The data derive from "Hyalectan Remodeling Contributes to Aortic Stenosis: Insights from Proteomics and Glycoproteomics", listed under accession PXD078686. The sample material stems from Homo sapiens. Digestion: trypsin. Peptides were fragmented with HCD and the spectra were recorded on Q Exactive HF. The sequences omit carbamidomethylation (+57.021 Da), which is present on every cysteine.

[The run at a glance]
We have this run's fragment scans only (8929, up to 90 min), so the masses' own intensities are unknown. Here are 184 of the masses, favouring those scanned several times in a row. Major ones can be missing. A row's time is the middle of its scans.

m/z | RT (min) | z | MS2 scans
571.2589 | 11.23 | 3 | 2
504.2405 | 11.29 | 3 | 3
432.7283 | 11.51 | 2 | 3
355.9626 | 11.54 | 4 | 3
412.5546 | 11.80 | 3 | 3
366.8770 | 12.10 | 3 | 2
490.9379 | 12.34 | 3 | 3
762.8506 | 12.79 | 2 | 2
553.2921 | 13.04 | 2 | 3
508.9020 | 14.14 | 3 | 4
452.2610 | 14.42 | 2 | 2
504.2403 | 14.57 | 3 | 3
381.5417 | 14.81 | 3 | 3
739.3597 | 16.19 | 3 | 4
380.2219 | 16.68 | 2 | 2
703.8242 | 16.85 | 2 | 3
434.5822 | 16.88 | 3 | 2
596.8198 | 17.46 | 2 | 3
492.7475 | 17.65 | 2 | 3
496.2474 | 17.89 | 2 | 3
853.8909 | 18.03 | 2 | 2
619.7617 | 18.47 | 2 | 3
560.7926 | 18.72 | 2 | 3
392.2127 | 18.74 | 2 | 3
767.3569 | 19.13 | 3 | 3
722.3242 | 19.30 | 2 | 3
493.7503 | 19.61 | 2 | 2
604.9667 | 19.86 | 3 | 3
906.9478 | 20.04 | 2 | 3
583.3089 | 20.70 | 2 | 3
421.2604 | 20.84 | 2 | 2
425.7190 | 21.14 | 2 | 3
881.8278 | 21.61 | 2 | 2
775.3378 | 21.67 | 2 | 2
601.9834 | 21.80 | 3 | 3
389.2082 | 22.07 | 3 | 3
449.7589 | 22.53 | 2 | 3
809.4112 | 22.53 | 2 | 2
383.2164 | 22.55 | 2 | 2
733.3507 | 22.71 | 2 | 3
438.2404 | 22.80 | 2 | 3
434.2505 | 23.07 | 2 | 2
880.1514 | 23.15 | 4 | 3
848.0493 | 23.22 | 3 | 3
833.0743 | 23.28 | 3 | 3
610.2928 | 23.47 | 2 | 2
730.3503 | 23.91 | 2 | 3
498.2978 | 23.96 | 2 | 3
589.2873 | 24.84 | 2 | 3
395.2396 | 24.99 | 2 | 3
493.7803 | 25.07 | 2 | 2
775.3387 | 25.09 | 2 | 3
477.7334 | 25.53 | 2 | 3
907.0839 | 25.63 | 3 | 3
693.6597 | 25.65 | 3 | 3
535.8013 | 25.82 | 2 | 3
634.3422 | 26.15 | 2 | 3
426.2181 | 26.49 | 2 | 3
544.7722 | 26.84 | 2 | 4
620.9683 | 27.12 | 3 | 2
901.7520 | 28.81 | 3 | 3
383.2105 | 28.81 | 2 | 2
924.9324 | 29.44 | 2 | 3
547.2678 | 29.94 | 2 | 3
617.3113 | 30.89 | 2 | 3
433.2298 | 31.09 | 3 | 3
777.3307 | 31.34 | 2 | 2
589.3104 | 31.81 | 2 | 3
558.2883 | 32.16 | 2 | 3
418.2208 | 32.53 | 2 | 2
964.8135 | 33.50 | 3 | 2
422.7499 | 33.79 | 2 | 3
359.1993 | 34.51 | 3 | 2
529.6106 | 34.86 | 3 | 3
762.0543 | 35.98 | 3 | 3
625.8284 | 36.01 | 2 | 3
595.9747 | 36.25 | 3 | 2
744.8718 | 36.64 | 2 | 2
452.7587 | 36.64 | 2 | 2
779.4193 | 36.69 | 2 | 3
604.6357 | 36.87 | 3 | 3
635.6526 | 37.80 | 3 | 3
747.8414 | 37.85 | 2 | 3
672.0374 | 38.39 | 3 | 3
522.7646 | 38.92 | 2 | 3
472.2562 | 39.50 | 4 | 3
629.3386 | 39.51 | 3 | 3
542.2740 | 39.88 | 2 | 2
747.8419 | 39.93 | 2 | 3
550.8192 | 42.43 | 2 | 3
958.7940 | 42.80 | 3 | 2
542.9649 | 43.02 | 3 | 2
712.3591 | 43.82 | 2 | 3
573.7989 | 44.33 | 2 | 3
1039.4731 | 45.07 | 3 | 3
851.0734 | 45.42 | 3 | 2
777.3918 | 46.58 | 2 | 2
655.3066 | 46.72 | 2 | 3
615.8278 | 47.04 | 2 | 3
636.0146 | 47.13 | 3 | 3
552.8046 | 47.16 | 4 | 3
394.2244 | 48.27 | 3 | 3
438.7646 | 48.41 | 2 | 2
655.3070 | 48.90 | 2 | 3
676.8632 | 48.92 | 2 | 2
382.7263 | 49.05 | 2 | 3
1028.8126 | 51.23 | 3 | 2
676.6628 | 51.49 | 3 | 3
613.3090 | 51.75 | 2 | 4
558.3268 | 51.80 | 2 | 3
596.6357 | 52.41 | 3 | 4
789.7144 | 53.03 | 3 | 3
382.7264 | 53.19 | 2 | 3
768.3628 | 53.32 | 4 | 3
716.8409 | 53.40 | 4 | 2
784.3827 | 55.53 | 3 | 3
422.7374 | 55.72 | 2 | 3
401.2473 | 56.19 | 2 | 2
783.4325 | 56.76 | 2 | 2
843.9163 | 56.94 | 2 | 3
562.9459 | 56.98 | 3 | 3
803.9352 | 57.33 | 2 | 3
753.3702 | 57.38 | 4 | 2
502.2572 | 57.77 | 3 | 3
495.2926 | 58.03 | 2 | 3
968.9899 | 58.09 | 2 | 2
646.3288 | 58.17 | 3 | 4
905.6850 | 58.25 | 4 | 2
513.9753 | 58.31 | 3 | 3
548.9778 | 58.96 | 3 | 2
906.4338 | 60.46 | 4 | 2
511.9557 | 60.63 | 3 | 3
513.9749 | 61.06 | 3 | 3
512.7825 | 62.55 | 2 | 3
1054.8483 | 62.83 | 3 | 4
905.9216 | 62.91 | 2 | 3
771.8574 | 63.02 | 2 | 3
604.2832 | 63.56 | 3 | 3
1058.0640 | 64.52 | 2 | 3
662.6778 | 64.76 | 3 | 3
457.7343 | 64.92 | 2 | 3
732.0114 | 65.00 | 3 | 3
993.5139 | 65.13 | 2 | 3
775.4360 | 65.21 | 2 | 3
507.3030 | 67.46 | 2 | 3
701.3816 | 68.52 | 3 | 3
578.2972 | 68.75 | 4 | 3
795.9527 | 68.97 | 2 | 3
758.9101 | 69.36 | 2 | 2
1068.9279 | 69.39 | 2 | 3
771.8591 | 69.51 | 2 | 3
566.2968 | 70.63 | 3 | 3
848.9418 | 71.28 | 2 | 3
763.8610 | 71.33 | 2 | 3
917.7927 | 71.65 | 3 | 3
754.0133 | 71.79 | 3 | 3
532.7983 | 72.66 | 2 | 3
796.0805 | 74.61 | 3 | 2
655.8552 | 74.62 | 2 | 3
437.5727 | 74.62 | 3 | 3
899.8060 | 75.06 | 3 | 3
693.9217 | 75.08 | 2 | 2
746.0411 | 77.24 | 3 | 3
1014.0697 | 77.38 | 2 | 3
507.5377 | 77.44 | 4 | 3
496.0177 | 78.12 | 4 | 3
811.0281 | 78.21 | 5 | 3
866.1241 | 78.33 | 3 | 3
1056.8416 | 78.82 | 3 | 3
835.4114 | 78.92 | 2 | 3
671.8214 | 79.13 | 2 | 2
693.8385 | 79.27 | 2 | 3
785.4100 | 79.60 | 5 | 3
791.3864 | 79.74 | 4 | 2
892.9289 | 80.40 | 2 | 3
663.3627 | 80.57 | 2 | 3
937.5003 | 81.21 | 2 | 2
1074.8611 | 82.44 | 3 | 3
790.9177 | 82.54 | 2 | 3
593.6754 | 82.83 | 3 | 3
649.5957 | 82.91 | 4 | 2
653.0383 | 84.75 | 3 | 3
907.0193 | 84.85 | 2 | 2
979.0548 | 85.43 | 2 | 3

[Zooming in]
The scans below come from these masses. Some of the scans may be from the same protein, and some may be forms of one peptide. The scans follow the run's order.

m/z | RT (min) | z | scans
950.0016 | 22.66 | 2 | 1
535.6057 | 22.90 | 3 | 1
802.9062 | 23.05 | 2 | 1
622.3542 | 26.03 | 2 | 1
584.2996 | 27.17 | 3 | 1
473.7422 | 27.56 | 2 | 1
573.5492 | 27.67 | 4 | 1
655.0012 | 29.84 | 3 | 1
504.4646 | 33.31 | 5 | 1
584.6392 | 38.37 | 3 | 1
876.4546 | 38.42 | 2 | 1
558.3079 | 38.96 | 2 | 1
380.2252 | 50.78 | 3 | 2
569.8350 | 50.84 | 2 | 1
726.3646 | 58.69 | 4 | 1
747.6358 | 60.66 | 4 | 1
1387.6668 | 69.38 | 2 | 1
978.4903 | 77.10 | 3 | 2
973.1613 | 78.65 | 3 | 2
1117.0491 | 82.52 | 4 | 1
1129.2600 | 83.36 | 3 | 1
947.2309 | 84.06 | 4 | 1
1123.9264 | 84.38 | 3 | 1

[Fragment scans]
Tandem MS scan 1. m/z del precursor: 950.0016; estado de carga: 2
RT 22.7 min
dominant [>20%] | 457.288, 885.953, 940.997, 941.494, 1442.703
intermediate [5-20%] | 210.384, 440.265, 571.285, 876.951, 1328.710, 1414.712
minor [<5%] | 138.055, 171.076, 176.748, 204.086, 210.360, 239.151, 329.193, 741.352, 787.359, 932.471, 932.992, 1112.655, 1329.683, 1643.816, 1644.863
Explained peaks:
mz,ion
941.494,precursor-17(2+)
1442.703,b14
457.288,y4
940.997,precursor-18(2+)
876.951,b17(2+)
1414.712,a14
1328.710,y13
571.285,b5
440.265,y4-17
1643.816,y16
787.359,b7
239.151,b2-17
1112.655,y11
Top hit: VRGEESEVTVGGLEPGRK [fairly high, 90%]

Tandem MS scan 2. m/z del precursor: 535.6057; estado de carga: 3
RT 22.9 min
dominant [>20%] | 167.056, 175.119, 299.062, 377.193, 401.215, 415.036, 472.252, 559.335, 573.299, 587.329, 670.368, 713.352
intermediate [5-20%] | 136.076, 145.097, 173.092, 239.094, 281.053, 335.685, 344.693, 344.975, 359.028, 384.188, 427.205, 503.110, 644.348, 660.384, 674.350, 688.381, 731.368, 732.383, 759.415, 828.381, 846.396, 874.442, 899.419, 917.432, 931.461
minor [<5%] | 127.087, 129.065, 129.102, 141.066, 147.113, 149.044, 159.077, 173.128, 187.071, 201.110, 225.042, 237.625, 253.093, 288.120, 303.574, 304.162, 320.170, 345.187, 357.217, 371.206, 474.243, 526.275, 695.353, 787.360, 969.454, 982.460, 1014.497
Explained peaks:
mz,ion
587.329,b5
401.215,y3
573.299,y5
377.193,b3
175.119,y1
472.252,y4
559.335,a5
713.352,y7-18
670.368,b6-18
874.442,b8
688.381,b6
731.368,y7
846.396,y8
384.188,y3-17
145.097,internal-TA-28
828.381,y8-18
931.461,b9
759.415,b7
136.076,immonium Y
173.092,internal-TA
674.350,y6
899.419,y9-18
660.384,a6
344.693,b6(2+)
917.432,y9
335.685,b6-18(2+)
474.243,b4
141.066,internal-GT-18
288.120,internal-TAD
159.077,internal-GT
371.206,b7-18(2+)
187.071,internal-AD
237.625,b4(2+)
304.162,y2
201.110,y3(2+)
320.170,b2
1014.497,b10-18
Top hit: RYGPLTADGTTAPER [high, 99%]

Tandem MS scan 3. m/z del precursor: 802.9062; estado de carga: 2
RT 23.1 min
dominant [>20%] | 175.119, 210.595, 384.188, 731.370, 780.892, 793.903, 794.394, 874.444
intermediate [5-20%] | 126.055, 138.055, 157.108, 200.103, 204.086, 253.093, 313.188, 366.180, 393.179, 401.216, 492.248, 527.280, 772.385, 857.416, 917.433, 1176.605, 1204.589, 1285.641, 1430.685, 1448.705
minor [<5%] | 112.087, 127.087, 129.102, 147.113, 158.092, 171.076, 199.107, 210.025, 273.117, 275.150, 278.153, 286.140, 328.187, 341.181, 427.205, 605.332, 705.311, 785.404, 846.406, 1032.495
Same neutral mass as scan 2, in a different charge state and at about the same time. Shared peaks include that scan's b8, y1, y3, y7 and y9.
Explained peaks:
mz,ion
794.394,precursor-17(2+)
731.370,y7
874.444,b8
175.119,y1
384.188,y3-17
793.903,precursor-18(2+)
1204.589,b12
1430.685,b14
157.108,y1-18
1448.705,y14
857.416,b8-17
401.216,y3
1285.641,y13
1176.605,a12
917.433,y9
158.092,y1-17
112.087,immonium R-17
Top hit: RYGPLTADGTTAPER [high, 99%]

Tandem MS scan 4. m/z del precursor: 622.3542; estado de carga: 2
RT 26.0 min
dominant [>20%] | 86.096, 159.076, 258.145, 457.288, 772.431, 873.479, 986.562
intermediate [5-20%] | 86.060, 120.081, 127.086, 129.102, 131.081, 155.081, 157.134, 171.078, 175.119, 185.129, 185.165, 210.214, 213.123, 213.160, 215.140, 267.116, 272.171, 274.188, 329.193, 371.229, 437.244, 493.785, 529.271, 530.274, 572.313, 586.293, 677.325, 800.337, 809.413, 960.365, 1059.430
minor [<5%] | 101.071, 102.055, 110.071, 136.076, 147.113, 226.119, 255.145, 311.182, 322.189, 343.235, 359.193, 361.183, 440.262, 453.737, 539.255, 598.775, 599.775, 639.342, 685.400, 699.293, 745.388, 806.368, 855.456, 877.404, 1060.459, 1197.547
Explained peaks:
mz,ion
457.288,y4
258.145,b3
873.479,y8
772.431,y7
86.096,immonium L/I
159.076,b2
986.562,y9
572.313,y5
155.081,internal-PG
127.086,internal-PG-28
185.165,internal-VI-28
437.244,y8(2+)
131.081,a2
215.140,internal-IT
129.102,y1-18
371.229,b4
493.785,y9(2+)
213.160,internal-VI
440.262,y4-17
685.400,y6
147.113,y1
343.235,a4
311.182,internal-PGR
Top hit: SAVITSLDPGRK [high, 99%]

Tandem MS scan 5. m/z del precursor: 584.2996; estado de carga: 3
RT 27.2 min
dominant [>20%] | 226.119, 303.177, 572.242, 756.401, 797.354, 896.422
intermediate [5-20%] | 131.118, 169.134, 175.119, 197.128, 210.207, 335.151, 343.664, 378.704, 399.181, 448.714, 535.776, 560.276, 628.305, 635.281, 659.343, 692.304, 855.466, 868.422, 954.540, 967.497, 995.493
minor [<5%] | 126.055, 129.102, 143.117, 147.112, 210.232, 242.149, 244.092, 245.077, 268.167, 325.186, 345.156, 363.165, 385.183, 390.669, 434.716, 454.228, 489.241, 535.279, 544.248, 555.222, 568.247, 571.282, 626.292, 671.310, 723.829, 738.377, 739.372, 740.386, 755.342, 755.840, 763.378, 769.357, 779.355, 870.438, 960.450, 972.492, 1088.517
Explained peaks:
mz,ion
756.401,y7
572.242,b5
303.177,y2
797.354,b7
896.422,b8
226.119,internal-QP
868.422,a8
399.181,b7(2+)
560.276,y5
448.714,b8(2+)
169.134,internal-VP-28
967.497,a9
855.466,y8
197.128,internal-VP
659.343,y6
378.704,y7(2+)
995.493,b9
175.119,y1
335.151,b6(2+)
954.540,y9
325.186,internal-PQV
544.248,a5
454.228,internal-PVAAD
739.372,y7-17
769.357,a7
242.149,internal-VAA
489.241,y4
268.167,internal-PVA
740.386,y14(2+)
390.669,b7-17(2+)
244.092,internal-DQ
Top hit: DRDGQPQVVPVAADQR [high, 99%]

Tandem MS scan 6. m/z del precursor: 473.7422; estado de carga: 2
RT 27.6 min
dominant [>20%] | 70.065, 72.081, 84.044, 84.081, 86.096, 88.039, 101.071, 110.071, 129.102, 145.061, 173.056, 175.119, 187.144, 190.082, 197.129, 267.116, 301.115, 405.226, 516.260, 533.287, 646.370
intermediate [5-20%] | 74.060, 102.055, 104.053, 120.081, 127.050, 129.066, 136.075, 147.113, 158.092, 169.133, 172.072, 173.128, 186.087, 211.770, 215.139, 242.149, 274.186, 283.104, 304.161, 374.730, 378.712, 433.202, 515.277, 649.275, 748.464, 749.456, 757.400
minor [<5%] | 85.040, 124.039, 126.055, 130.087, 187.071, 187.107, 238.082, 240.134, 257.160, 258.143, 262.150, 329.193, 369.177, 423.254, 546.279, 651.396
Explained peaks:
mz,ion
86.096,immonium L/I
101.071,immonium Q
533.287,y4
646.370,y5
175.119,y1
72.081,immonium V
84.044,immonium Q-17
405.226,y3
173.056,b2
301.115,b3
88.039,a1
145.061,a2
516.260,y4-17
283.104,b3-18
274.186,y2
515.277,y4-18
186.087,internal-GQ
242.149,internal-QL
158.092,y1-17
757.400,y6-17
104.053,immonium M
257.160,y2-17
Top hit: DGQLQMVR [high, 99%]

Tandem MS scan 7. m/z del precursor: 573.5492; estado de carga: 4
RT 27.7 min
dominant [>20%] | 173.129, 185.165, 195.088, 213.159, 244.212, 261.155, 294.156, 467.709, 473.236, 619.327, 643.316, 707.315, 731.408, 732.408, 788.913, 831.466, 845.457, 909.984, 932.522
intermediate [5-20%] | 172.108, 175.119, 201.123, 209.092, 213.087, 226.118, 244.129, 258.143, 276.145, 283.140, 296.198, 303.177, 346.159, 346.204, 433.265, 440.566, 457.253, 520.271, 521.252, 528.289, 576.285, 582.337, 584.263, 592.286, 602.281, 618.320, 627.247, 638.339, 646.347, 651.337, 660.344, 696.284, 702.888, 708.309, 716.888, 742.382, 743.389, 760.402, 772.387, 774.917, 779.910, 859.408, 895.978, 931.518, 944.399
Explained peaks:
mz,ion
788.913,b15(2+)
473.236,y4
261.155,y2
845.457,b16(2+)
909.984,b17(2+)
660.344,b12(2+)
440.566,b12(3+)
582.337,b6
584.263,y5-18
651.337,b12-18(2+)
779.910,b15-18(2+)
716.888,b13(2+)
859.408,y8
760.402,b14(2+)
772.387,y7
244.129,y2-17
602.281,y5
258.143,internal-ISG
Top hit: ATRVPGHEDRVTISGLEPDNK [fairly high, 90%]

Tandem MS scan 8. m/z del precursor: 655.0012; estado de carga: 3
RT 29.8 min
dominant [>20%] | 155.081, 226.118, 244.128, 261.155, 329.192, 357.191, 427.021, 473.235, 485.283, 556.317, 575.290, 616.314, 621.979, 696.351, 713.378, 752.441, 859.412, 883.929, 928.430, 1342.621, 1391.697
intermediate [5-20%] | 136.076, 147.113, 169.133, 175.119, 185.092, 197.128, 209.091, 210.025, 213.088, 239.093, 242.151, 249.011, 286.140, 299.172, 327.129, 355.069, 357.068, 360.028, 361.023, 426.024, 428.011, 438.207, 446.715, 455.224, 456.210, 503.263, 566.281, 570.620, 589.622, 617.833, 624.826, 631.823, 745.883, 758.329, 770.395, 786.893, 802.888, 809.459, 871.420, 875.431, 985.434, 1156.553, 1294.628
Relative to scan 7, the neutral mass is about 328.19 Da lighter. Shared peaks include scan 7's y2, y4 and y8. Moved by the same mass, divided by the ion's charge: that scan's b15(2+) to 624.826 (b12(2+) here), b17(2+) to 745.883 (b14(2+) here).
Explained peaks:
mz,ion
261.155,y2
473.235,y4
621.979,y17(3+)
883.929,y16(2+)
244.128,y2-17
859.412,y8
327.129,internal-PDN
147.113,y1
570.620,y15(3+)
745.883,b14(2+)
169.133,a2
786.893,y14(2+)
875.431,y16-17(2+)
456.210,y4-17
624.826,b12(2+)
197.128,b2
589.622,y16(3+)
455.224,y4-18
Top hit: VPGHEDRVTISGLEPDNK [fairly high, 90%]

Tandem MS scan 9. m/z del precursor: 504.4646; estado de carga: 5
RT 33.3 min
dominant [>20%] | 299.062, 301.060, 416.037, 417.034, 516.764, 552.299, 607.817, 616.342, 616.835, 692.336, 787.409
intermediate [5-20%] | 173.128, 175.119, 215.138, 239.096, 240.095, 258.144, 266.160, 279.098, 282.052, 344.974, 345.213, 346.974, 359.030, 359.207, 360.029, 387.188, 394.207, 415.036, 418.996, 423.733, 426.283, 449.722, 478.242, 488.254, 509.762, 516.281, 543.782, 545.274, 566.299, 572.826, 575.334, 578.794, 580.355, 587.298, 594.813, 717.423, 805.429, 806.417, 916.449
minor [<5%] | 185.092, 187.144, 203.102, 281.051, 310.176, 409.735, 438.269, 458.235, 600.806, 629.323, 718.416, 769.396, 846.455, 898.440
Explained peaks:
mz,ion
516.764,b10(2+)
607.817,b12-18(2+)
787.409,y6
566.299,b11(2+)
587.298,y10(2+)
488.254,b9(2+)
423.733,b8(2+)
258.144,internal-GVT
717.423,b7
575.334,y4
449.722,y7-18(2+)
478.242,internal-PDHK
580.355,b6
426.283,b4
394.207,y6(2+)
387.188,internal-EGVT
578.794,y10-17(2+)
359.207,b7(2+)
916.449,y7
543.782,y9(2+)
898.440,y7-18
310.176,y2
769.396,y6-18
438.269,y3
846.455,b8
Top hit: AVRVPGHEEGVTISGLEPDHKYK [high, 99%]

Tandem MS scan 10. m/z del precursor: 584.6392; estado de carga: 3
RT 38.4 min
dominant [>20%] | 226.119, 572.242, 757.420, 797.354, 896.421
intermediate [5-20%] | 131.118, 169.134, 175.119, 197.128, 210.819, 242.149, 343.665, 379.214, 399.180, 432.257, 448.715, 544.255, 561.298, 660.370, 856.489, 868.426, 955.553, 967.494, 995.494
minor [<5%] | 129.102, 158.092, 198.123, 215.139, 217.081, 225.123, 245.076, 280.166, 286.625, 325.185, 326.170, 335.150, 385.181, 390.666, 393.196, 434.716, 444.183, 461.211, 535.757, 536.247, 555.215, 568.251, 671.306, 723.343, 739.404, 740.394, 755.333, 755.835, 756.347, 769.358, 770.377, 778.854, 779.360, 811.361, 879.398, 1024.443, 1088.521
Explained peaks:
mz,ion
757.420,y7
572.242,b5
797.354,b7
226.119,internal-QP
896.421,b8
561.298,y5
868.426,a8
379.214,y7(2+)
399.180,b7(2+)
856.489,y8
432.257,y4
169.134,internal-VP-28
448.715,b8(2+)
175.119,y1
967.494,a9
660.370,y6
197.128,internal-VP
995.494,b9
955.553,y9
335.150,b6(2+)
740.394,y7-17
325.185,internal-PQV
769.358,a7
739.404,y7-18
879.398,b8-17
444.183,b4
198.123,internal-QP-28
326.170,internal-PVE
286.625,b5(2+)
555.215,b5-17
390.666,b7-17(2+)
158.092,y1-17
Top hit: DRDGQPQVVPVEGSLR [high, 99%]

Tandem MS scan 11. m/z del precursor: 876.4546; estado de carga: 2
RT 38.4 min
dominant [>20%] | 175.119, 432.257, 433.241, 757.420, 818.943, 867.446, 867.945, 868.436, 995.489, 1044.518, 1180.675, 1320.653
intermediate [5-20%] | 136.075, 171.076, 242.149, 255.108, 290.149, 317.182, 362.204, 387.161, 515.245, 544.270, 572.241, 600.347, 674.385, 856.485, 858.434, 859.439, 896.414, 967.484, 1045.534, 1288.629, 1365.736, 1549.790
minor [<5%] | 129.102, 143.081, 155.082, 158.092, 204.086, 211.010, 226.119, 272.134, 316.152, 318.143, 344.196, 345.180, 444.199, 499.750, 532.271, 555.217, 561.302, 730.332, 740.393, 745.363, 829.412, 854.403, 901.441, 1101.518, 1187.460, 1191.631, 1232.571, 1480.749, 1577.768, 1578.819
The same neutral mass as scan 10, in a different charge state and at about the same time. Shared peaks include that scan's b5, b8, b9, y1, y4, y5, y7 and y8.
Explained peaks:
mz,ion
818.943,y15(2+)
867.945,precursor-17(2+)
757.420,y7
175.119,y1
1180.675,y11
995.489,b9
432.257,y4
867.446,precursor-18(2+)
1320.653,b12
1365.736,y13
387.161,b3
856.485,y8
572.241,b5
896.414,b8
544.270,y5-17
1549.790,a15
255.108,b2-17
740.393,y7-17
1577.768,b15
1480.749,y14
561.302,y5
272.134,b2
226.119,internal-QP
555.217,b5-17
1191.631,b11
158.092,y1-17
Top hit: DRDGQPQVVPVEGSLR [high, 99%]

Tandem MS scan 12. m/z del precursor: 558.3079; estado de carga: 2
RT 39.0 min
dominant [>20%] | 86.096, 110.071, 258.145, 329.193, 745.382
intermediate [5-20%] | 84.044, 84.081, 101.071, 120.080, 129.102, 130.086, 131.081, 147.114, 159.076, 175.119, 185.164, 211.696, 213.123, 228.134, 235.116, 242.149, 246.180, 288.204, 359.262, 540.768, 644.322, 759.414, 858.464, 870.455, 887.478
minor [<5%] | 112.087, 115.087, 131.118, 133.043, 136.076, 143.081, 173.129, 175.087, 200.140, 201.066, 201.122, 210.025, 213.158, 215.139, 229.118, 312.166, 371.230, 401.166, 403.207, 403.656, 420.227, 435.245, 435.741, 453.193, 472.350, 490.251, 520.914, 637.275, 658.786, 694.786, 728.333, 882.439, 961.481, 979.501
Compared with scan 4, the neutral mass is about 128.09 Da lighter. The peaks in common include that scan's b2, b3 and b4. Shifted by that mass: that scan's y4 to 329.193 (y3 here), y8 to 745.382 (y7 here), y9 to 858.464 (y8 here).
Explained peaks:
mz,ion
86.096,immonium L/I
329.193,y3
745.382,y7
258.145,b3
159.076,b2
858.464,y8
175.119,y1
185.164,internal-VI-28
131.081,a2
312.166,y3-17
201.122,internal-SL
229.118,internal-LD
213.158,internal-VI
215.139,internal-IT
173.129,internal-SL-28
112.087,immonium R-17
371.230,b4
Top hit: SAVITSLDPGR [fairly high, 95%]

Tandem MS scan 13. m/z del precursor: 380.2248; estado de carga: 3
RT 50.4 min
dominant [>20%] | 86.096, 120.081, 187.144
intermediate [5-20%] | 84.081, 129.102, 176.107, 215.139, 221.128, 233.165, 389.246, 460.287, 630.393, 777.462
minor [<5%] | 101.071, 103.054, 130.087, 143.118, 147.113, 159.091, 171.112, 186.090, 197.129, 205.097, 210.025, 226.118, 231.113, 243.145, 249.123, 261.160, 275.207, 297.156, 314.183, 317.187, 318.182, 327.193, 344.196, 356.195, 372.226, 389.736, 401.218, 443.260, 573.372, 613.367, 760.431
Explained peaks:
mz,ion
120.081,immonium F
86.096,immonium L/I
187.144,internal-TL-28
630.393,y6
460.287,y4
777.462,y7
129.102,y1-18
221.128,a2
233.165,internal-LF-28
215.139,internal-TL
84.081,immonium K-17
275.207,y2
243.145,internal-NK
249.123,b2
143.118,internal-GI-28
147.113,y1
231.113,b2-18
318.182,internal-LFG
197.129,internal-TL-18
130.087,y1-17
573.372,y5
443.260,y4-17
261.160,internal-LF
760.431,y7-17
171.112,internal-GI
205.097,internal-FG
344.196,b3-18
356.195,internal-GIAN
372.226,y3-17
613.367,y6-17
314.183,internal-ANK
Top hit: FTLFGIANKK [high, 99%]

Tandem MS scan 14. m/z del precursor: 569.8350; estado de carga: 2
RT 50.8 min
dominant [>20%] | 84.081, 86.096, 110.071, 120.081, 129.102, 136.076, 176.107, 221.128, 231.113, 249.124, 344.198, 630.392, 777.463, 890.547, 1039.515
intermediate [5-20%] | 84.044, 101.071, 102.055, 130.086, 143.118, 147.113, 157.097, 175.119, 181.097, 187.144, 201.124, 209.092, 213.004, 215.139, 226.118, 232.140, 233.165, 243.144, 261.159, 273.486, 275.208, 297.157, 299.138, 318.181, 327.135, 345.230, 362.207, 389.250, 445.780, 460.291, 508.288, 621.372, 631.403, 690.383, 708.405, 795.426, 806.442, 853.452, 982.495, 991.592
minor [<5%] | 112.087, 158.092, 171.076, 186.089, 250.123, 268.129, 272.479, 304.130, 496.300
The same neutral mass as scan 13, in a different charge state and at about the same time. Shared peaks include that scan's b2, y1, y2, y4, y6 and y7.
Explained peaks:
mz,ion
86.096,immonium L/I
120.081,immonium F
777.463,y7
630.392,y6
231.113,b2-18
221.128,a2
129.102,y1-18
890.547,y8
249.124,b2
344.198,b3-18
84.081,immonium K-17
187.144,internal-TL-28
460.291,y4
389.250,y3
233.165,internal-LF-28
147.113,y1
445.780,y8(2+)
130.086,y1-17
243.144,internal-NK
215.139,internal-TL
275.208,y2
261.159,internal-LF
362.207,b3
318.181,internal-LFG
991.592,y9
496.300,y9(2+)
158.092,internal-AN-28
186.089,internal-AN
Top hit: FTLFGIANKK [high, 99%]

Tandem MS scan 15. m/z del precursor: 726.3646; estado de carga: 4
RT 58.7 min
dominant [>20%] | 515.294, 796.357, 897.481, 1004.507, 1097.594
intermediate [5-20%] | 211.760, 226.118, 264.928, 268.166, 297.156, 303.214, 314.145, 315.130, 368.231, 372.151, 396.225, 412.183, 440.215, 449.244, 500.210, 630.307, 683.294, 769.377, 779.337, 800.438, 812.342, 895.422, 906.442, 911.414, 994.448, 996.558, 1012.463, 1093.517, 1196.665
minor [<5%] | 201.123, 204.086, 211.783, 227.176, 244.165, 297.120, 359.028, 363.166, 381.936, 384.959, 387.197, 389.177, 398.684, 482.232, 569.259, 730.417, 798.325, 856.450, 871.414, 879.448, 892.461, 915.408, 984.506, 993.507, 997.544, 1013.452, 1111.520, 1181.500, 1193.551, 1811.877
Explained peaks:
mz,ion
897.481,y8
515.294,y4
1004.507,y19(2+)
796.357,b8
1097.594,y10
297.156,internal-PQA
449.244,y8(2+)
500.210,b5
226.118,internal-QP
906.442,y17(2+)
396.225,internal-PQAV
303.214,y2
895.422,b9
1196.665,y11
315.130,b3
268.166,internal-AVP
440.215,internal-PVAGD
372.151,b4
779.337,b8-17
314.145,internal-QGQ
569.259,internal-PVAGDE
201.123,internal-VT
297.120,b3-18
1811.877,y17
Top hit: DAQGQPQAVPVAGDENEVTVPGLDPDRK [fairly high, 90%]

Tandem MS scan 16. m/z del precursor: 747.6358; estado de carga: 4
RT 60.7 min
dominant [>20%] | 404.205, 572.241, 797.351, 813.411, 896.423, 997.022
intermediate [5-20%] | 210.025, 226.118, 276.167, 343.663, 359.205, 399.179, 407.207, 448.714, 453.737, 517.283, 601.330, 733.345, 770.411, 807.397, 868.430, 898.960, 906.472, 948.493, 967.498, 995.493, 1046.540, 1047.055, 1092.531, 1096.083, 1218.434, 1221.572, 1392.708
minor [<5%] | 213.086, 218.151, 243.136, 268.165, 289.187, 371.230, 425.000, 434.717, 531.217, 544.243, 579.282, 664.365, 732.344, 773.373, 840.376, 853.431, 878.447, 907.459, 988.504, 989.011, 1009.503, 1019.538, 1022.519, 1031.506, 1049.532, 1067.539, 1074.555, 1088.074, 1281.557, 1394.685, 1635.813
Compared with scan 5, this peptide measures about 1236.64 Da heavier. The peaks in common include scan 5's b5, b7, b7(2+), b8, b8(2+) and b9. Moved by the same mass, divided by the ion's charge: that scan's y7(2+) to 997.022 (y18(2+) here).
Explained peaks:
mz,ion
997.022,y18(2+)
572.241,b5
896.423,b8
797.351,b7
813.411,y7
770.411,y13(2+)
399.179,b7(2+)
448.714,b8(2+)
601.330,y5
995.493,b9
226.118,internal-QP
359.205,y3
868.430,a8
898.960,y16(2+)
1046.540,y19(2+)
407.207,y7(2+)
1092.531,b10
967.498,a9
948.493,y17(2+)
1096.083,y20(2+)
989.011,y18-17(2+) 13C
1022.519,b19-18(2+)
1031.506,b19(2+)
1088.074,b20(2+)
988.504,y18-17(2+)
243.136,internal-LE
268.165,internal-PVA
213.086,internal-PD
Top hit: DRDGQPQVVPVAADQREVTIPDLEPSR [fairly high, 90%]

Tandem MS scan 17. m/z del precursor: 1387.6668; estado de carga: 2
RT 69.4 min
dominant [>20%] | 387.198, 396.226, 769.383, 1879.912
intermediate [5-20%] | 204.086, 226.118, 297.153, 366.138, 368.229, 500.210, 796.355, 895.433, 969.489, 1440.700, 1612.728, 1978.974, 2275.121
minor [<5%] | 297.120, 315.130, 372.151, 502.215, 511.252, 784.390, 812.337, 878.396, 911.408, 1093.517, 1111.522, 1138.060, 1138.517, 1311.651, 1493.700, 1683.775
Relative to scan 15, the neutral mass is about 128.11 Da lighter. Recurring here: that scan's b3, b4, b5, b8 and b9. Shifted by that mass: that scan's y8 to 769.383 (y7 here), y10 to 969.489 (y9 here), y17 to 1683.775 (y16 here).
Explained peaks:
mz,ion
1879.912,y18
769.383,y7
387.198,y3
396.226,internal-PQAV
297.153,internal-PQA
895.433,b9
2275.121,y22
1978.974,y19
226.118,internal-QP
969.489,y9
796.355,b8
1612.728,y15
500.210,b5
1440.700,y13
315.130,b3
1683.775,y16
297.120,b3-18
1138.060,y22(2+)
878.396,b9-17
1311.651,y12
372.151,b4
Top hit: DAQGQPQAVPVAGDENEVTVPGLDPDR [fairly high, 90%]

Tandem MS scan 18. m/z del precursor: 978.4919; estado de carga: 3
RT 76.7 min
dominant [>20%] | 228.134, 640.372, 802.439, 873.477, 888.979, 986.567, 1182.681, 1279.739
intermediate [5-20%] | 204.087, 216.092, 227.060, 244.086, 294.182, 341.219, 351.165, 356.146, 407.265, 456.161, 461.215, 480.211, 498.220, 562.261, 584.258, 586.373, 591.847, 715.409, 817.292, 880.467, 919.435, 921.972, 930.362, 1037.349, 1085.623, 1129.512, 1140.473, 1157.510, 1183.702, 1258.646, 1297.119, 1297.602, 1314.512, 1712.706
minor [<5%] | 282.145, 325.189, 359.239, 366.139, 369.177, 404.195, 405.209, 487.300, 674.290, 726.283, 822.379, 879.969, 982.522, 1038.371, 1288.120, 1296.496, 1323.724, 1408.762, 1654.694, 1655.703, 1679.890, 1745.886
Explained peaks:
mz,ion
640.372,y12(2+)
1279.739,y12
888.979,y17(2+)
986.567,y9
873.477,y8
228.134,b2
1182.681,y11
802.439,y7
498.220,internal-PP[Oxidation]GTE
1157.510,b11
294.182,internal-PPV
591.847,y11(2+)
341.219,b3
1129.512,a11
715.409,y6
880.467,y17-17(2+)
586.373,y5
407.265,internal-PPVL
1085.623,y10
1297.119,y25(2+)
1140.473,b11-17
1408.762,y13
1288.120,y25-18(2+)
1655.703,b16 13C
1679.890,y16
879.969,y17-18(2+)
369.177,internal-PP[Oxidation]GT
1654.694,b16
487.300,y4
325.189,internal-NLP
282.145,internal-PPS
359.239,y3
Top hit: INLPPSTGCGCPP[Oxidation]GTEPPVLASEVQALR [medium, 70%]

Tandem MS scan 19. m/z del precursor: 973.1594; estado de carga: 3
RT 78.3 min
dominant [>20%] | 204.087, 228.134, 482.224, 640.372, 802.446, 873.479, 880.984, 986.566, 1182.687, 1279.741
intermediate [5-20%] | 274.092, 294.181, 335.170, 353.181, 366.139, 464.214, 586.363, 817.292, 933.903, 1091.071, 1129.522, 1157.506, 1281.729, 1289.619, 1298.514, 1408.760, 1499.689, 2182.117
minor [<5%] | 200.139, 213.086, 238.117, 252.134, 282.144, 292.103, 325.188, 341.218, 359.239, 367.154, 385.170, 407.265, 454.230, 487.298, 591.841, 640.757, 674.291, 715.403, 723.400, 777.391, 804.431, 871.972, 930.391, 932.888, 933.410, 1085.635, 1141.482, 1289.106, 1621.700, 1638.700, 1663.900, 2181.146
Explained peaks:
mz,ion
640.372,y12(2+)
1279.741,y12
880.984,y17(2+)
1182.687,y11
873.479,y8
228.134,b2
986.566,y9
482.224,internal-PPGTE
802.446,y7
1157.506,b11
294.181,internal-PPV
1408.760,y13
353.181,internal-PPGT
1289.619,y25(2+) 13C
586.363,y5
1085.635,y10
715.403,y6
591.841,y11(2+)
407.265,internal-PPVL
1663.900,y16
1621.700,b16-17
282.144,internal-PPS
341.218,b3
871.972,y17-18(2+)
252.134,internal-PPG
1638.700,b16
359.239,y3
1289.106,y25(2+)
487.298,y4
385.170,internal-PGTE
325.188,internal-NLP
723.400,b7
200.139,a2
Top hit: INLPPSTGCGCPPGTEPPVLASEVQALR [high, 99%]

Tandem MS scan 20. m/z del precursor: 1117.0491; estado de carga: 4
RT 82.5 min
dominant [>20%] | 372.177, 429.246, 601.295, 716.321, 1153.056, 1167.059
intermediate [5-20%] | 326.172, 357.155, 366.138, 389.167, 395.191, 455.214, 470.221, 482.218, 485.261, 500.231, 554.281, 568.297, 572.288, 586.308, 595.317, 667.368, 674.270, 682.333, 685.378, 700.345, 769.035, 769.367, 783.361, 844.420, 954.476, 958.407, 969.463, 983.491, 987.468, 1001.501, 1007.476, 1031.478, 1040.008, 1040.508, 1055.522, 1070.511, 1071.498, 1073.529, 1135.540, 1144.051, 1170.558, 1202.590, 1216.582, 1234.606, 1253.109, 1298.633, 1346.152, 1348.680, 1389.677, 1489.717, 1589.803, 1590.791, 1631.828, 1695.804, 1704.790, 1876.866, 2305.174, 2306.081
Explained peaks:
mz,ion
1153.056,y20(2+)
601.295,y6
429.246,y4
716.321,y7
372.177,b3
1253.109,y22(2+)
667.368,b6-18
769.367,y20(3+) 13C
1202.590,y21(2+)
1040.508,y18(2+) 13C
1135.540,y10
1055.522,b10-18
1144.051,y20-18(2+)
1389.677,y24(2+)
1346.152,y23(2+)
568.297,b5-18
1031.478,y18-17(2+)
1073.529,b10
586.308,b5
1631.828,y14
685.378,b6
1489.717,y26(2+)
1589.803,y28(2+)
769.035,y20(3+)
1040.008,y18(2+)
485.261,b4
1234.606,y11
326.172,internal-VPE
1695.804,y30(2+)
844.420,y8
1216.582,y11-18
389.167,internal-TDAT
1007.476,y9
954.476,b9-18
1876.866,y16-17
Top hit: LEELTVTDATPDSLSLSWTVPEGQFDHFLVQYKN[Deamidated]GDGQPK with an M+2 precursor [fairly high, 90%]

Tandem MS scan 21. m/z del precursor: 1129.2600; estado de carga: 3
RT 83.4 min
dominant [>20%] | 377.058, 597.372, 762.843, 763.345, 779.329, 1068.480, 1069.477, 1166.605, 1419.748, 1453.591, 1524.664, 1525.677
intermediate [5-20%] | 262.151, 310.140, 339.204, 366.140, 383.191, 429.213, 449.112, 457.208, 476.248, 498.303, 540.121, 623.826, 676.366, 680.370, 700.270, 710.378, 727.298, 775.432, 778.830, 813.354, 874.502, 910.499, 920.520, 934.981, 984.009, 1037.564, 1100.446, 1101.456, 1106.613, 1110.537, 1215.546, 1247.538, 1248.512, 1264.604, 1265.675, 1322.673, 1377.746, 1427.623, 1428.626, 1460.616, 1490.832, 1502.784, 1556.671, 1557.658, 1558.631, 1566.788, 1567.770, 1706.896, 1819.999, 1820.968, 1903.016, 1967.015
Explained peaks:
mz,ion
1419.748,y13
597.372,b5
1166.605,y10
775.432,y7
1037.564,y9
710.378,y13(2+)
1967.015,b18
676.366,y6
1706.896,b16
1566.788,y14
874.502,y8
910.499,b17(2+)
1377.746,b13
476.248,y4
498.303,b4
1490.832,b14
1265.675,y11
383.191,internal-PGVE
1502.784,y14-64
920.520,b8
339.204,b6-17(2+)
680.370,b13-18(2+)
984.009,b18(2+)
623.826,b12-18(2+)
1903.016,b18-64
Top hit: VRLEVPPEADGTLLTDLM[Oxidation]PGVEYVVTVTAER [high, 99%]

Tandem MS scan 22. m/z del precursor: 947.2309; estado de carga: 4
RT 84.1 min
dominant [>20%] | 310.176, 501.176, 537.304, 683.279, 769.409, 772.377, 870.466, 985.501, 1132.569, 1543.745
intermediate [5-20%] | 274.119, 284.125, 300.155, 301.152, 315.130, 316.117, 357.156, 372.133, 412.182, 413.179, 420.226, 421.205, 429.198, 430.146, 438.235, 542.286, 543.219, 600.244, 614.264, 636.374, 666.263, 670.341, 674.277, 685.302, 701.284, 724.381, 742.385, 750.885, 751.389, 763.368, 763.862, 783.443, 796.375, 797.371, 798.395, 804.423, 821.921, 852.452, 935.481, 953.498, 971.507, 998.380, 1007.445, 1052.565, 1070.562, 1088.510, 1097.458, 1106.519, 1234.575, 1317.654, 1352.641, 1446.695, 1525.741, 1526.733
Explained peaks:
mz,ion
1543.745,y13
772.377,y13(2+)
769.409,b7
870.466,b8
1132.569,y9
537.304,y4
985.501,y8
310.176,y2
1317.654,y11
412.182,internal-PEGQ
1052.565,b10-18
670.341,b6
636.374,y5
438.235,y3
429.198,b4
953.498,b9-18
674.277,internal-PEGQFD
315.130,internal-EGQ
542.286,b5
420.226,y3-18
783.443,y6
971.507,b9
301.152,internal-NSV
852.452,b8-18
763.862,y13-17(2+)
1446.695,y12
1526.733,y13-17
421.205,y3-17
284.125,internal-PEG
274.119,internal-SW
316.117,internal-GEE
300.155,b3
1525.741,y13-18
763.368,y13-18(2+)
Top hit: LGEELQVTTVTQNSVGLSWTVPEGQFDSFVVQYK [high, 99%]

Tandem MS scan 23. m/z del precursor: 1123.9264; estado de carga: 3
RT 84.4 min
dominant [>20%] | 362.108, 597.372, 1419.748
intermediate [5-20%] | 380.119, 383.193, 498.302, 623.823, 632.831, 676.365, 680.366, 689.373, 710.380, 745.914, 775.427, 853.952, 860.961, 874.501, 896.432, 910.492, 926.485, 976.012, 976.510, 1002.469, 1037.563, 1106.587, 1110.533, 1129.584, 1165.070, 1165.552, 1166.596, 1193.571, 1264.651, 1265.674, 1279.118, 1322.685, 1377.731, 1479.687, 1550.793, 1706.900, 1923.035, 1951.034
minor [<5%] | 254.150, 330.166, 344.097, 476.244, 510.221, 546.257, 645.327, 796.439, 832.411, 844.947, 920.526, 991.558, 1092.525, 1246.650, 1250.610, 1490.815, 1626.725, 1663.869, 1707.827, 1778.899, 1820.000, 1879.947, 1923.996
Compared with scan 21, this peptide measures about 16.00 Da lighter. Shared peaks include scan 21's y6, y7, y8, y9, y10, y11, y13 and y13(2+). Moved by the same mass, divided by the ion's charge: that scan's b18 to 1951.034, b18(2+) to 976.012, y14 to 1550.793.
Explained peaks:
mz,ion
1419.748,y13
597.372,b5
1166.596,y10
1951.034,b18
1550.793,y14
775.427,y7
910.492,b17(2+)
1037.563,y9
710.380,y13(2+)
874.501,y8
1322.685,y12
976.510,b18(2+) 13C
676.365,y6
1706.900,b16
632.831,b12(2+)
745.914,b14(2+)
498.302,b4
383.193,internal-PGVE
623.823,b12-18(2+)
1106.587,b10
1265.674,y11
1923.035,a18
976.012,b18(2+)
680.366,b13-18(2+)
1264.651,b12
1377.731,b13
853.952,b16(2+)
689.373,b13(2+)
476.244,y4
1879.947,y17
796.439,b15(2+)
1246.650,b12-18
1663.869,y15
510.221,internal-PPEAD
1820.000,b17
546.257,internal-PGVEY
645.327,internal-PGVEYV
254.150,internal-PGV
844.947,b16-18(2+)
991.558,b9
1490.815,b14
330.166,internal-LTD
920.526,b8
1778.899,y16
Top hit: VRLEVPPEADGTLLTDLMPGVEYVVTVTAER [high, 99%]

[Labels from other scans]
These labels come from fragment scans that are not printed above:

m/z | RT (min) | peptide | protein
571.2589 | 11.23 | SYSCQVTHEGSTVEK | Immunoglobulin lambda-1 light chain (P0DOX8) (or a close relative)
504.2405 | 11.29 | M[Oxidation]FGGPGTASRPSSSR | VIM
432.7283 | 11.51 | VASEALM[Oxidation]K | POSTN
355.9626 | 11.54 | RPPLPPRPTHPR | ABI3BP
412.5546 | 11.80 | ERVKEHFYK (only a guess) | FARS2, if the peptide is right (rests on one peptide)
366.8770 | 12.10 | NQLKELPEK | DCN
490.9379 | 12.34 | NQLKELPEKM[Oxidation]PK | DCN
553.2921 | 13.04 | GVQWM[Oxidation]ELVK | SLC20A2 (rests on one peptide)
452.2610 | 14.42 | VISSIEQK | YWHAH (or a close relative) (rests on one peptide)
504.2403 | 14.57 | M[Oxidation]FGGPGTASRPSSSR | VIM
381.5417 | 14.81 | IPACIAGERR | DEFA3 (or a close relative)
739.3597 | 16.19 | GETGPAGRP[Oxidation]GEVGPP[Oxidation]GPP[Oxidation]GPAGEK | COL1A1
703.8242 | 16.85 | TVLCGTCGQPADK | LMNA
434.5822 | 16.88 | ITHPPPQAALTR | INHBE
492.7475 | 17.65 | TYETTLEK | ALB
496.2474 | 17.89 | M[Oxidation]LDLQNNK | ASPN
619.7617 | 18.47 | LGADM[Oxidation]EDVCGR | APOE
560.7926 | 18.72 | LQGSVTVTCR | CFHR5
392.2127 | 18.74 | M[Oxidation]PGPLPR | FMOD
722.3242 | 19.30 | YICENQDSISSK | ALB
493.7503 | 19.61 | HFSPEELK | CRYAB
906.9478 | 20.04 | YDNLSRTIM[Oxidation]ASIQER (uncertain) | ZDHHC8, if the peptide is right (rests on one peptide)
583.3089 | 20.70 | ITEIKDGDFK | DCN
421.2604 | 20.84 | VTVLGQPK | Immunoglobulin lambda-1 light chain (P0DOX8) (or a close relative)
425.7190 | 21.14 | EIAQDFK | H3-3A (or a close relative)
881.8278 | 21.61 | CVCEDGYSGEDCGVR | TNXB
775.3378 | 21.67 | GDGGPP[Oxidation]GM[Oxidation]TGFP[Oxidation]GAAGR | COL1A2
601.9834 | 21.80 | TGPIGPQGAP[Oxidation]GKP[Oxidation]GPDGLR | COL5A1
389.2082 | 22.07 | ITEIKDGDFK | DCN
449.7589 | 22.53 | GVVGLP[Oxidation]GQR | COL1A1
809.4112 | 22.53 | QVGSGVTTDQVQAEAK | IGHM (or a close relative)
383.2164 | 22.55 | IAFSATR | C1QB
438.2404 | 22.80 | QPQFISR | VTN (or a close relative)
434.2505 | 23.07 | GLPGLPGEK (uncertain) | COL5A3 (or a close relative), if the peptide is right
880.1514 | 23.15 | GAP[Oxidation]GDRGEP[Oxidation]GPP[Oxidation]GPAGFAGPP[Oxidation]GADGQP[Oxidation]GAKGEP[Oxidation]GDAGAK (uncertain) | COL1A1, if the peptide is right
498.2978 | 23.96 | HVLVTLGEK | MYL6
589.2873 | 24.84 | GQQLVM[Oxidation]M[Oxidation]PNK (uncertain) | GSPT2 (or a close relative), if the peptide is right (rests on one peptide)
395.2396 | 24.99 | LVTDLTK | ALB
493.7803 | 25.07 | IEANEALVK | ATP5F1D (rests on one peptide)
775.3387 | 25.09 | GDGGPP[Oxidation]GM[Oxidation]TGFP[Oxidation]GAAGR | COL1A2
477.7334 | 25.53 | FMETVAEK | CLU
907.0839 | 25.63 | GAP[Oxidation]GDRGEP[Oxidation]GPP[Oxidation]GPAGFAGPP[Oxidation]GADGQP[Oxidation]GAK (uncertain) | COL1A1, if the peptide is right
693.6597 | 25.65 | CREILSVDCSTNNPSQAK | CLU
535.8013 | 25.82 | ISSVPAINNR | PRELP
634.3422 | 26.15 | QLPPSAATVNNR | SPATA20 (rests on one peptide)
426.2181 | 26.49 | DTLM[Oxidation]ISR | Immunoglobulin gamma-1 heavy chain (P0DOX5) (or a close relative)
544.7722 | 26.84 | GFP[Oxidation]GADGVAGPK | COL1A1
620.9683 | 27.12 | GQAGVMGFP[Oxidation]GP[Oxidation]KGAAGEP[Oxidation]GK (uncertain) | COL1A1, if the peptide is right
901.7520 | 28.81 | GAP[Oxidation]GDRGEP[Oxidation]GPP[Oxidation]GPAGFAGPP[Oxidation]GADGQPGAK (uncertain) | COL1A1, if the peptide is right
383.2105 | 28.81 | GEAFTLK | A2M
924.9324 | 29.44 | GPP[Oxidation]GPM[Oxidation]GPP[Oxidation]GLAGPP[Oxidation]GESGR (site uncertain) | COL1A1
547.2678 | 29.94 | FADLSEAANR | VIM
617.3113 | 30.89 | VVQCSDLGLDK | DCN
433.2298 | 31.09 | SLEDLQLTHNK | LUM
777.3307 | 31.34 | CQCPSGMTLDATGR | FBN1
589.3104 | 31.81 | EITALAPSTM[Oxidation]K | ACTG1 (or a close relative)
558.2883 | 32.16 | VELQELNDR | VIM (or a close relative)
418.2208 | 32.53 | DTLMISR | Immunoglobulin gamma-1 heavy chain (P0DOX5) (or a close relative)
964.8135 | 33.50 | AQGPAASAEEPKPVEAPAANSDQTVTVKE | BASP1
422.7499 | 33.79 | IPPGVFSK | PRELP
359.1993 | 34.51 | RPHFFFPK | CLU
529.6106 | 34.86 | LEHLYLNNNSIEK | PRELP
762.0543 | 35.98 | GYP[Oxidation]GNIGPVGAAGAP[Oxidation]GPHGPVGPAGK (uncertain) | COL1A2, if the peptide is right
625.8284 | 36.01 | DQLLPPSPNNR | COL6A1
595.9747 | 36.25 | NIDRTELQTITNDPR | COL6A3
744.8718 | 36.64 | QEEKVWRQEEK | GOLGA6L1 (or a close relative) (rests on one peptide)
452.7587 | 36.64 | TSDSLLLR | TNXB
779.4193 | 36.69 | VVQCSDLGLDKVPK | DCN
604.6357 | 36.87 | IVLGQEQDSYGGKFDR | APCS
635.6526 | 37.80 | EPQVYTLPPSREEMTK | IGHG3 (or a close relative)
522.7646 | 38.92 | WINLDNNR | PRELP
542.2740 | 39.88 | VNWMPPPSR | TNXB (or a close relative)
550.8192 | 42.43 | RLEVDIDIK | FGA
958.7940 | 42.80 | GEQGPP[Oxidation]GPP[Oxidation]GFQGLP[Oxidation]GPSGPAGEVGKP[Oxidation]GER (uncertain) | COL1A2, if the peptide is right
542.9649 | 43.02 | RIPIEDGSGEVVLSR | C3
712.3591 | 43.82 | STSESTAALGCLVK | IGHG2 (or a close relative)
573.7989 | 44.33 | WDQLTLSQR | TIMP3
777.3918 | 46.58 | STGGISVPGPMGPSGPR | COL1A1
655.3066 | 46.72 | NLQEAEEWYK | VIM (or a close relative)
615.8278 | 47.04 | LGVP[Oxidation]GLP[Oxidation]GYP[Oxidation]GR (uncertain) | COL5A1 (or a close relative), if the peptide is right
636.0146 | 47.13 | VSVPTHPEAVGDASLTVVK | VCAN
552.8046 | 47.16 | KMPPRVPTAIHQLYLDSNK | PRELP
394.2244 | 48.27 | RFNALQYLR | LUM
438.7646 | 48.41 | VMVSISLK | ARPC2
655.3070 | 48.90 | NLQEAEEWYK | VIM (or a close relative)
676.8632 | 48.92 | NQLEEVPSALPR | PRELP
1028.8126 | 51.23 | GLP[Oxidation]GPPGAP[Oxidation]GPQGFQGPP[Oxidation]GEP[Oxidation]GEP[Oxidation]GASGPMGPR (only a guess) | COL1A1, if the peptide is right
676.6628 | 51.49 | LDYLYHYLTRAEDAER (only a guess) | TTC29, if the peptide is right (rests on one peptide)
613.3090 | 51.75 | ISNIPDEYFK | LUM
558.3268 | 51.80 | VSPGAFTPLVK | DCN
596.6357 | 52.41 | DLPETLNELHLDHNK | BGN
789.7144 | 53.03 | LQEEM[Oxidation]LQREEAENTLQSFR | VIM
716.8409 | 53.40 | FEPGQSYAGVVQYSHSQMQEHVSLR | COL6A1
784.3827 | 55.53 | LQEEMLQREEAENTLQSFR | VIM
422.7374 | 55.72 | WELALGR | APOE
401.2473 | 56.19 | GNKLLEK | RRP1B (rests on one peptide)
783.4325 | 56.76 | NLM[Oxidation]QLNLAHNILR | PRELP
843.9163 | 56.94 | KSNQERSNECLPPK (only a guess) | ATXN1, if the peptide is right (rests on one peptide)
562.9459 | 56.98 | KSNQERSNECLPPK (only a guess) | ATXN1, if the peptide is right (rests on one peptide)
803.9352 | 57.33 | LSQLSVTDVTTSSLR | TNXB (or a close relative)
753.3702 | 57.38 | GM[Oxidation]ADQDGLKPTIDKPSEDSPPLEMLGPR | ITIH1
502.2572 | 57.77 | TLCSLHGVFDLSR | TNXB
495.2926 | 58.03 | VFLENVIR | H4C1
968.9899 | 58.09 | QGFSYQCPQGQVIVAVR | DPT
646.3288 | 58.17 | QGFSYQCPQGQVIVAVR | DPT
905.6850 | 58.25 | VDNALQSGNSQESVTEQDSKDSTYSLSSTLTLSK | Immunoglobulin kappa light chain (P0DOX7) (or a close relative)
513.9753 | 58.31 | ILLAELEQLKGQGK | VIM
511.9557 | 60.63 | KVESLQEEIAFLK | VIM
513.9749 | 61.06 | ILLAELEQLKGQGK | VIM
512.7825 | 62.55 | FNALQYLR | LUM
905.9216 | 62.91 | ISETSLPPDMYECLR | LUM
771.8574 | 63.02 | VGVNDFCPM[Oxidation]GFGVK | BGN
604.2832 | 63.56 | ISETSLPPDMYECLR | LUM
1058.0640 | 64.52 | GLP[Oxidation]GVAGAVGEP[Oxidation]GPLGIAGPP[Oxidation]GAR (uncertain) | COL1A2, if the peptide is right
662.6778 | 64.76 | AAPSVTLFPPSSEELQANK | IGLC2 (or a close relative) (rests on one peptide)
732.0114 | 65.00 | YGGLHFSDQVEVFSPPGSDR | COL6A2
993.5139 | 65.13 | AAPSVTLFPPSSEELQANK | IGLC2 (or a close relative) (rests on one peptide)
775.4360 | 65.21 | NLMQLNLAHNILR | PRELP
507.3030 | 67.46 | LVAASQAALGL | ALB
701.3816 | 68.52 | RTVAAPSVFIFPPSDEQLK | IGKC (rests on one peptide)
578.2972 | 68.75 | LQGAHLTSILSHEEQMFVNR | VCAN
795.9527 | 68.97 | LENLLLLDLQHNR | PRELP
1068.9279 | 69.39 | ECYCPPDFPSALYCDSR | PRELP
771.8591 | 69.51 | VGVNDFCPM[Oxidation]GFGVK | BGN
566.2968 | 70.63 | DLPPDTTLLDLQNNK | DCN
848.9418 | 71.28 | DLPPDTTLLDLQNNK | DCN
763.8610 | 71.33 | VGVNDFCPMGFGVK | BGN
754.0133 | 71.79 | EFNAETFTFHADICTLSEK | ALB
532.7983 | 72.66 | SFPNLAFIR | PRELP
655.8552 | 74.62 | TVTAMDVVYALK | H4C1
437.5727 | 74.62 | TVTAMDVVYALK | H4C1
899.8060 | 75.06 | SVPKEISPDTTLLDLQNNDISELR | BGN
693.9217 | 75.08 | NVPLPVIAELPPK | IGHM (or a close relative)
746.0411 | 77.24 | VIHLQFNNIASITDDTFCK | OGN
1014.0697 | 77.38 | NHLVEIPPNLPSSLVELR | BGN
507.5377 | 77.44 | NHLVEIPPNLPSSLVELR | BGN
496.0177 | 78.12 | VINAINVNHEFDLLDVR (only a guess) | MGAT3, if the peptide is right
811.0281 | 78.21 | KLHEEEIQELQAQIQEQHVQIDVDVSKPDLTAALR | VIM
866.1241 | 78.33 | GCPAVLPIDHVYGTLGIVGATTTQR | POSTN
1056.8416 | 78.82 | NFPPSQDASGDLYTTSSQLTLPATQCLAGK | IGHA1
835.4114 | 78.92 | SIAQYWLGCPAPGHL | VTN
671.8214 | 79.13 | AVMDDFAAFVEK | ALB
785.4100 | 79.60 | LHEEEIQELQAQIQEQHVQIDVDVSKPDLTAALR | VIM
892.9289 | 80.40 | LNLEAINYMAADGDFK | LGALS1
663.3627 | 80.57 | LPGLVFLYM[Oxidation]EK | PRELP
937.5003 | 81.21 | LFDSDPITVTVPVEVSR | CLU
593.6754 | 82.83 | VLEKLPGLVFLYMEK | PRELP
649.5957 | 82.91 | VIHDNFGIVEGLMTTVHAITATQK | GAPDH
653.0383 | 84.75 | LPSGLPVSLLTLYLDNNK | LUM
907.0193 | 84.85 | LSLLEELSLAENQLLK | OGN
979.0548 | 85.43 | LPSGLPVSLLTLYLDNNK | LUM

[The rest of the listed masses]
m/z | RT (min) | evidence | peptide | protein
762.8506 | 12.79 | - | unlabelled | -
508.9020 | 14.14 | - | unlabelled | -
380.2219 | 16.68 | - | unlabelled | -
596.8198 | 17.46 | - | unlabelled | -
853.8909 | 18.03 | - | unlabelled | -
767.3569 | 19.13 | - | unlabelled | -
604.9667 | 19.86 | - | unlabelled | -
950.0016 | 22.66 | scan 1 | VRGEESEVTVGGLEPGRK | TNXB
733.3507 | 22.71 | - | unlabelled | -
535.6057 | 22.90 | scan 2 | RYGPLTADGTTAPER | TNXB
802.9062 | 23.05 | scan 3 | RYGPLTADGTTAPER | TNXB
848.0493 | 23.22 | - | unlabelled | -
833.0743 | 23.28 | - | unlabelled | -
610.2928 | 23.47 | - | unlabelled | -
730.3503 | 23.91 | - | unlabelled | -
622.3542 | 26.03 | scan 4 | SAVITSLDPGRK | TNXB
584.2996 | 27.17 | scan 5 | DRDGQPQVVPVAADQR | TNXB
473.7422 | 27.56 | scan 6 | DGQLQMVR | TNXB
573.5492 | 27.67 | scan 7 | ATRVPGHEDRVTISGLEPDNK | TNXB
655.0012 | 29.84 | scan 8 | VPGHEDRVTISGLEPDNK | TNXB
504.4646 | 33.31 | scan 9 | AVRVPGHEEGVTISGLEPDHKYK | TNXB
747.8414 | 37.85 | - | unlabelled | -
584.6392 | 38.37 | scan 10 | DRDGQPQVVPVEGSLR | TNXB
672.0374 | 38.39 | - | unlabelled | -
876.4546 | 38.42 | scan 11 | DRDGQPQVVPVEGSLR | TNXB
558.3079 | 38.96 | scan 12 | SAVITSLDPGR | TNXB
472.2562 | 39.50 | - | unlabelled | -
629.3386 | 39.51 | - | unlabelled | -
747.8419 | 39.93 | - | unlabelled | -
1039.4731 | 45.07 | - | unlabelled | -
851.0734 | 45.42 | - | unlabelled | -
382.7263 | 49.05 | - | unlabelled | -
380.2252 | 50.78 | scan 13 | FTLFGIANKK | TNXB
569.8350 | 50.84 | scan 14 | FTLFGIANKK | TNXB
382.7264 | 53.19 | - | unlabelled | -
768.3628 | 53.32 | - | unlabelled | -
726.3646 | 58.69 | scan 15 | DAQGQPQAVPVAGDENEVTVPGLDPDRK | TNXB
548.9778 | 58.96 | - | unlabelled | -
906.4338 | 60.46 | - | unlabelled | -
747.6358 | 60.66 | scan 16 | DRDGQPQVVPVAADQREVTIPDLEPSR | TNXB
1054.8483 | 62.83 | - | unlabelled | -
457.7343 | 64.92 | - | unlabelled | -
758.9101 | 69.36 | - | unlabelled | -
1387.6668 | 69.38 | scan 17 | DAQGQPQAVPVAGDENEVTVPGLDPDR | TNXB
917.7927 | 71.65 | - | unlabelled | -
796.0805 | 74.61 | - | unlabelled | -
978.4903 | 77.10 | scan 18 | INLPPSTGCGCPP[Oxidation]GTEPPVLASEVQALR (uncertain) | TNXB, if the peptide is right
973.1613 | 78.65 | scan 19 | INLPPSTGCGCPPGTEPPVLASEVQALR | TNXB
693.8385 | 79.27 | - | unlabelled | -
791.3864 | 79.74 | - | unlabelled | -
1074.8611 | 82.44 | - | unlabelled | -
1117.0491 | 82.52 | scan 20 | LEELTVTDATPDSLSLSWTVPEGQFDHFLVQYKN[Deamidated]GDGQPK with an M+2 precursor | TNXB
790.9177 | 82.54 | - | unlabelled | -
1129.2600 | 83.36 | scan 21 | VRLEVPPEADGTLLTDLM[Oxidation]PGVEYVVTVTAER | TNXB
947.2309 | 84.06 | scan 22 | LGEELQVTTVTQNSVGLSWTVPEGQFDSFVVQYK | TNXB
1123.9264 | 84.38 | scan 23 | VRLEVPPEADGTLLTDLMPGVEYVVTVTAER | TNXB

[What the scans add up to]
- Scans 1, 2, 3, 4, 5, 6, 7, 8, 9, 10, 11, 12, 13, 14, 15, 16, 17, 19, 20, 21, 22 and 23: 18 peptides of Tenascin-X (TNXB, P22105). These scans cover residues 77-104, 882-912, 1114-1125, 1225-1249, 1297-1324, 1613-1639, 1778-1827, 1919-1926, 2030-2052, 2306-2366 and 2782-2799 of its 4244 residues. Scan 18 may belong here too.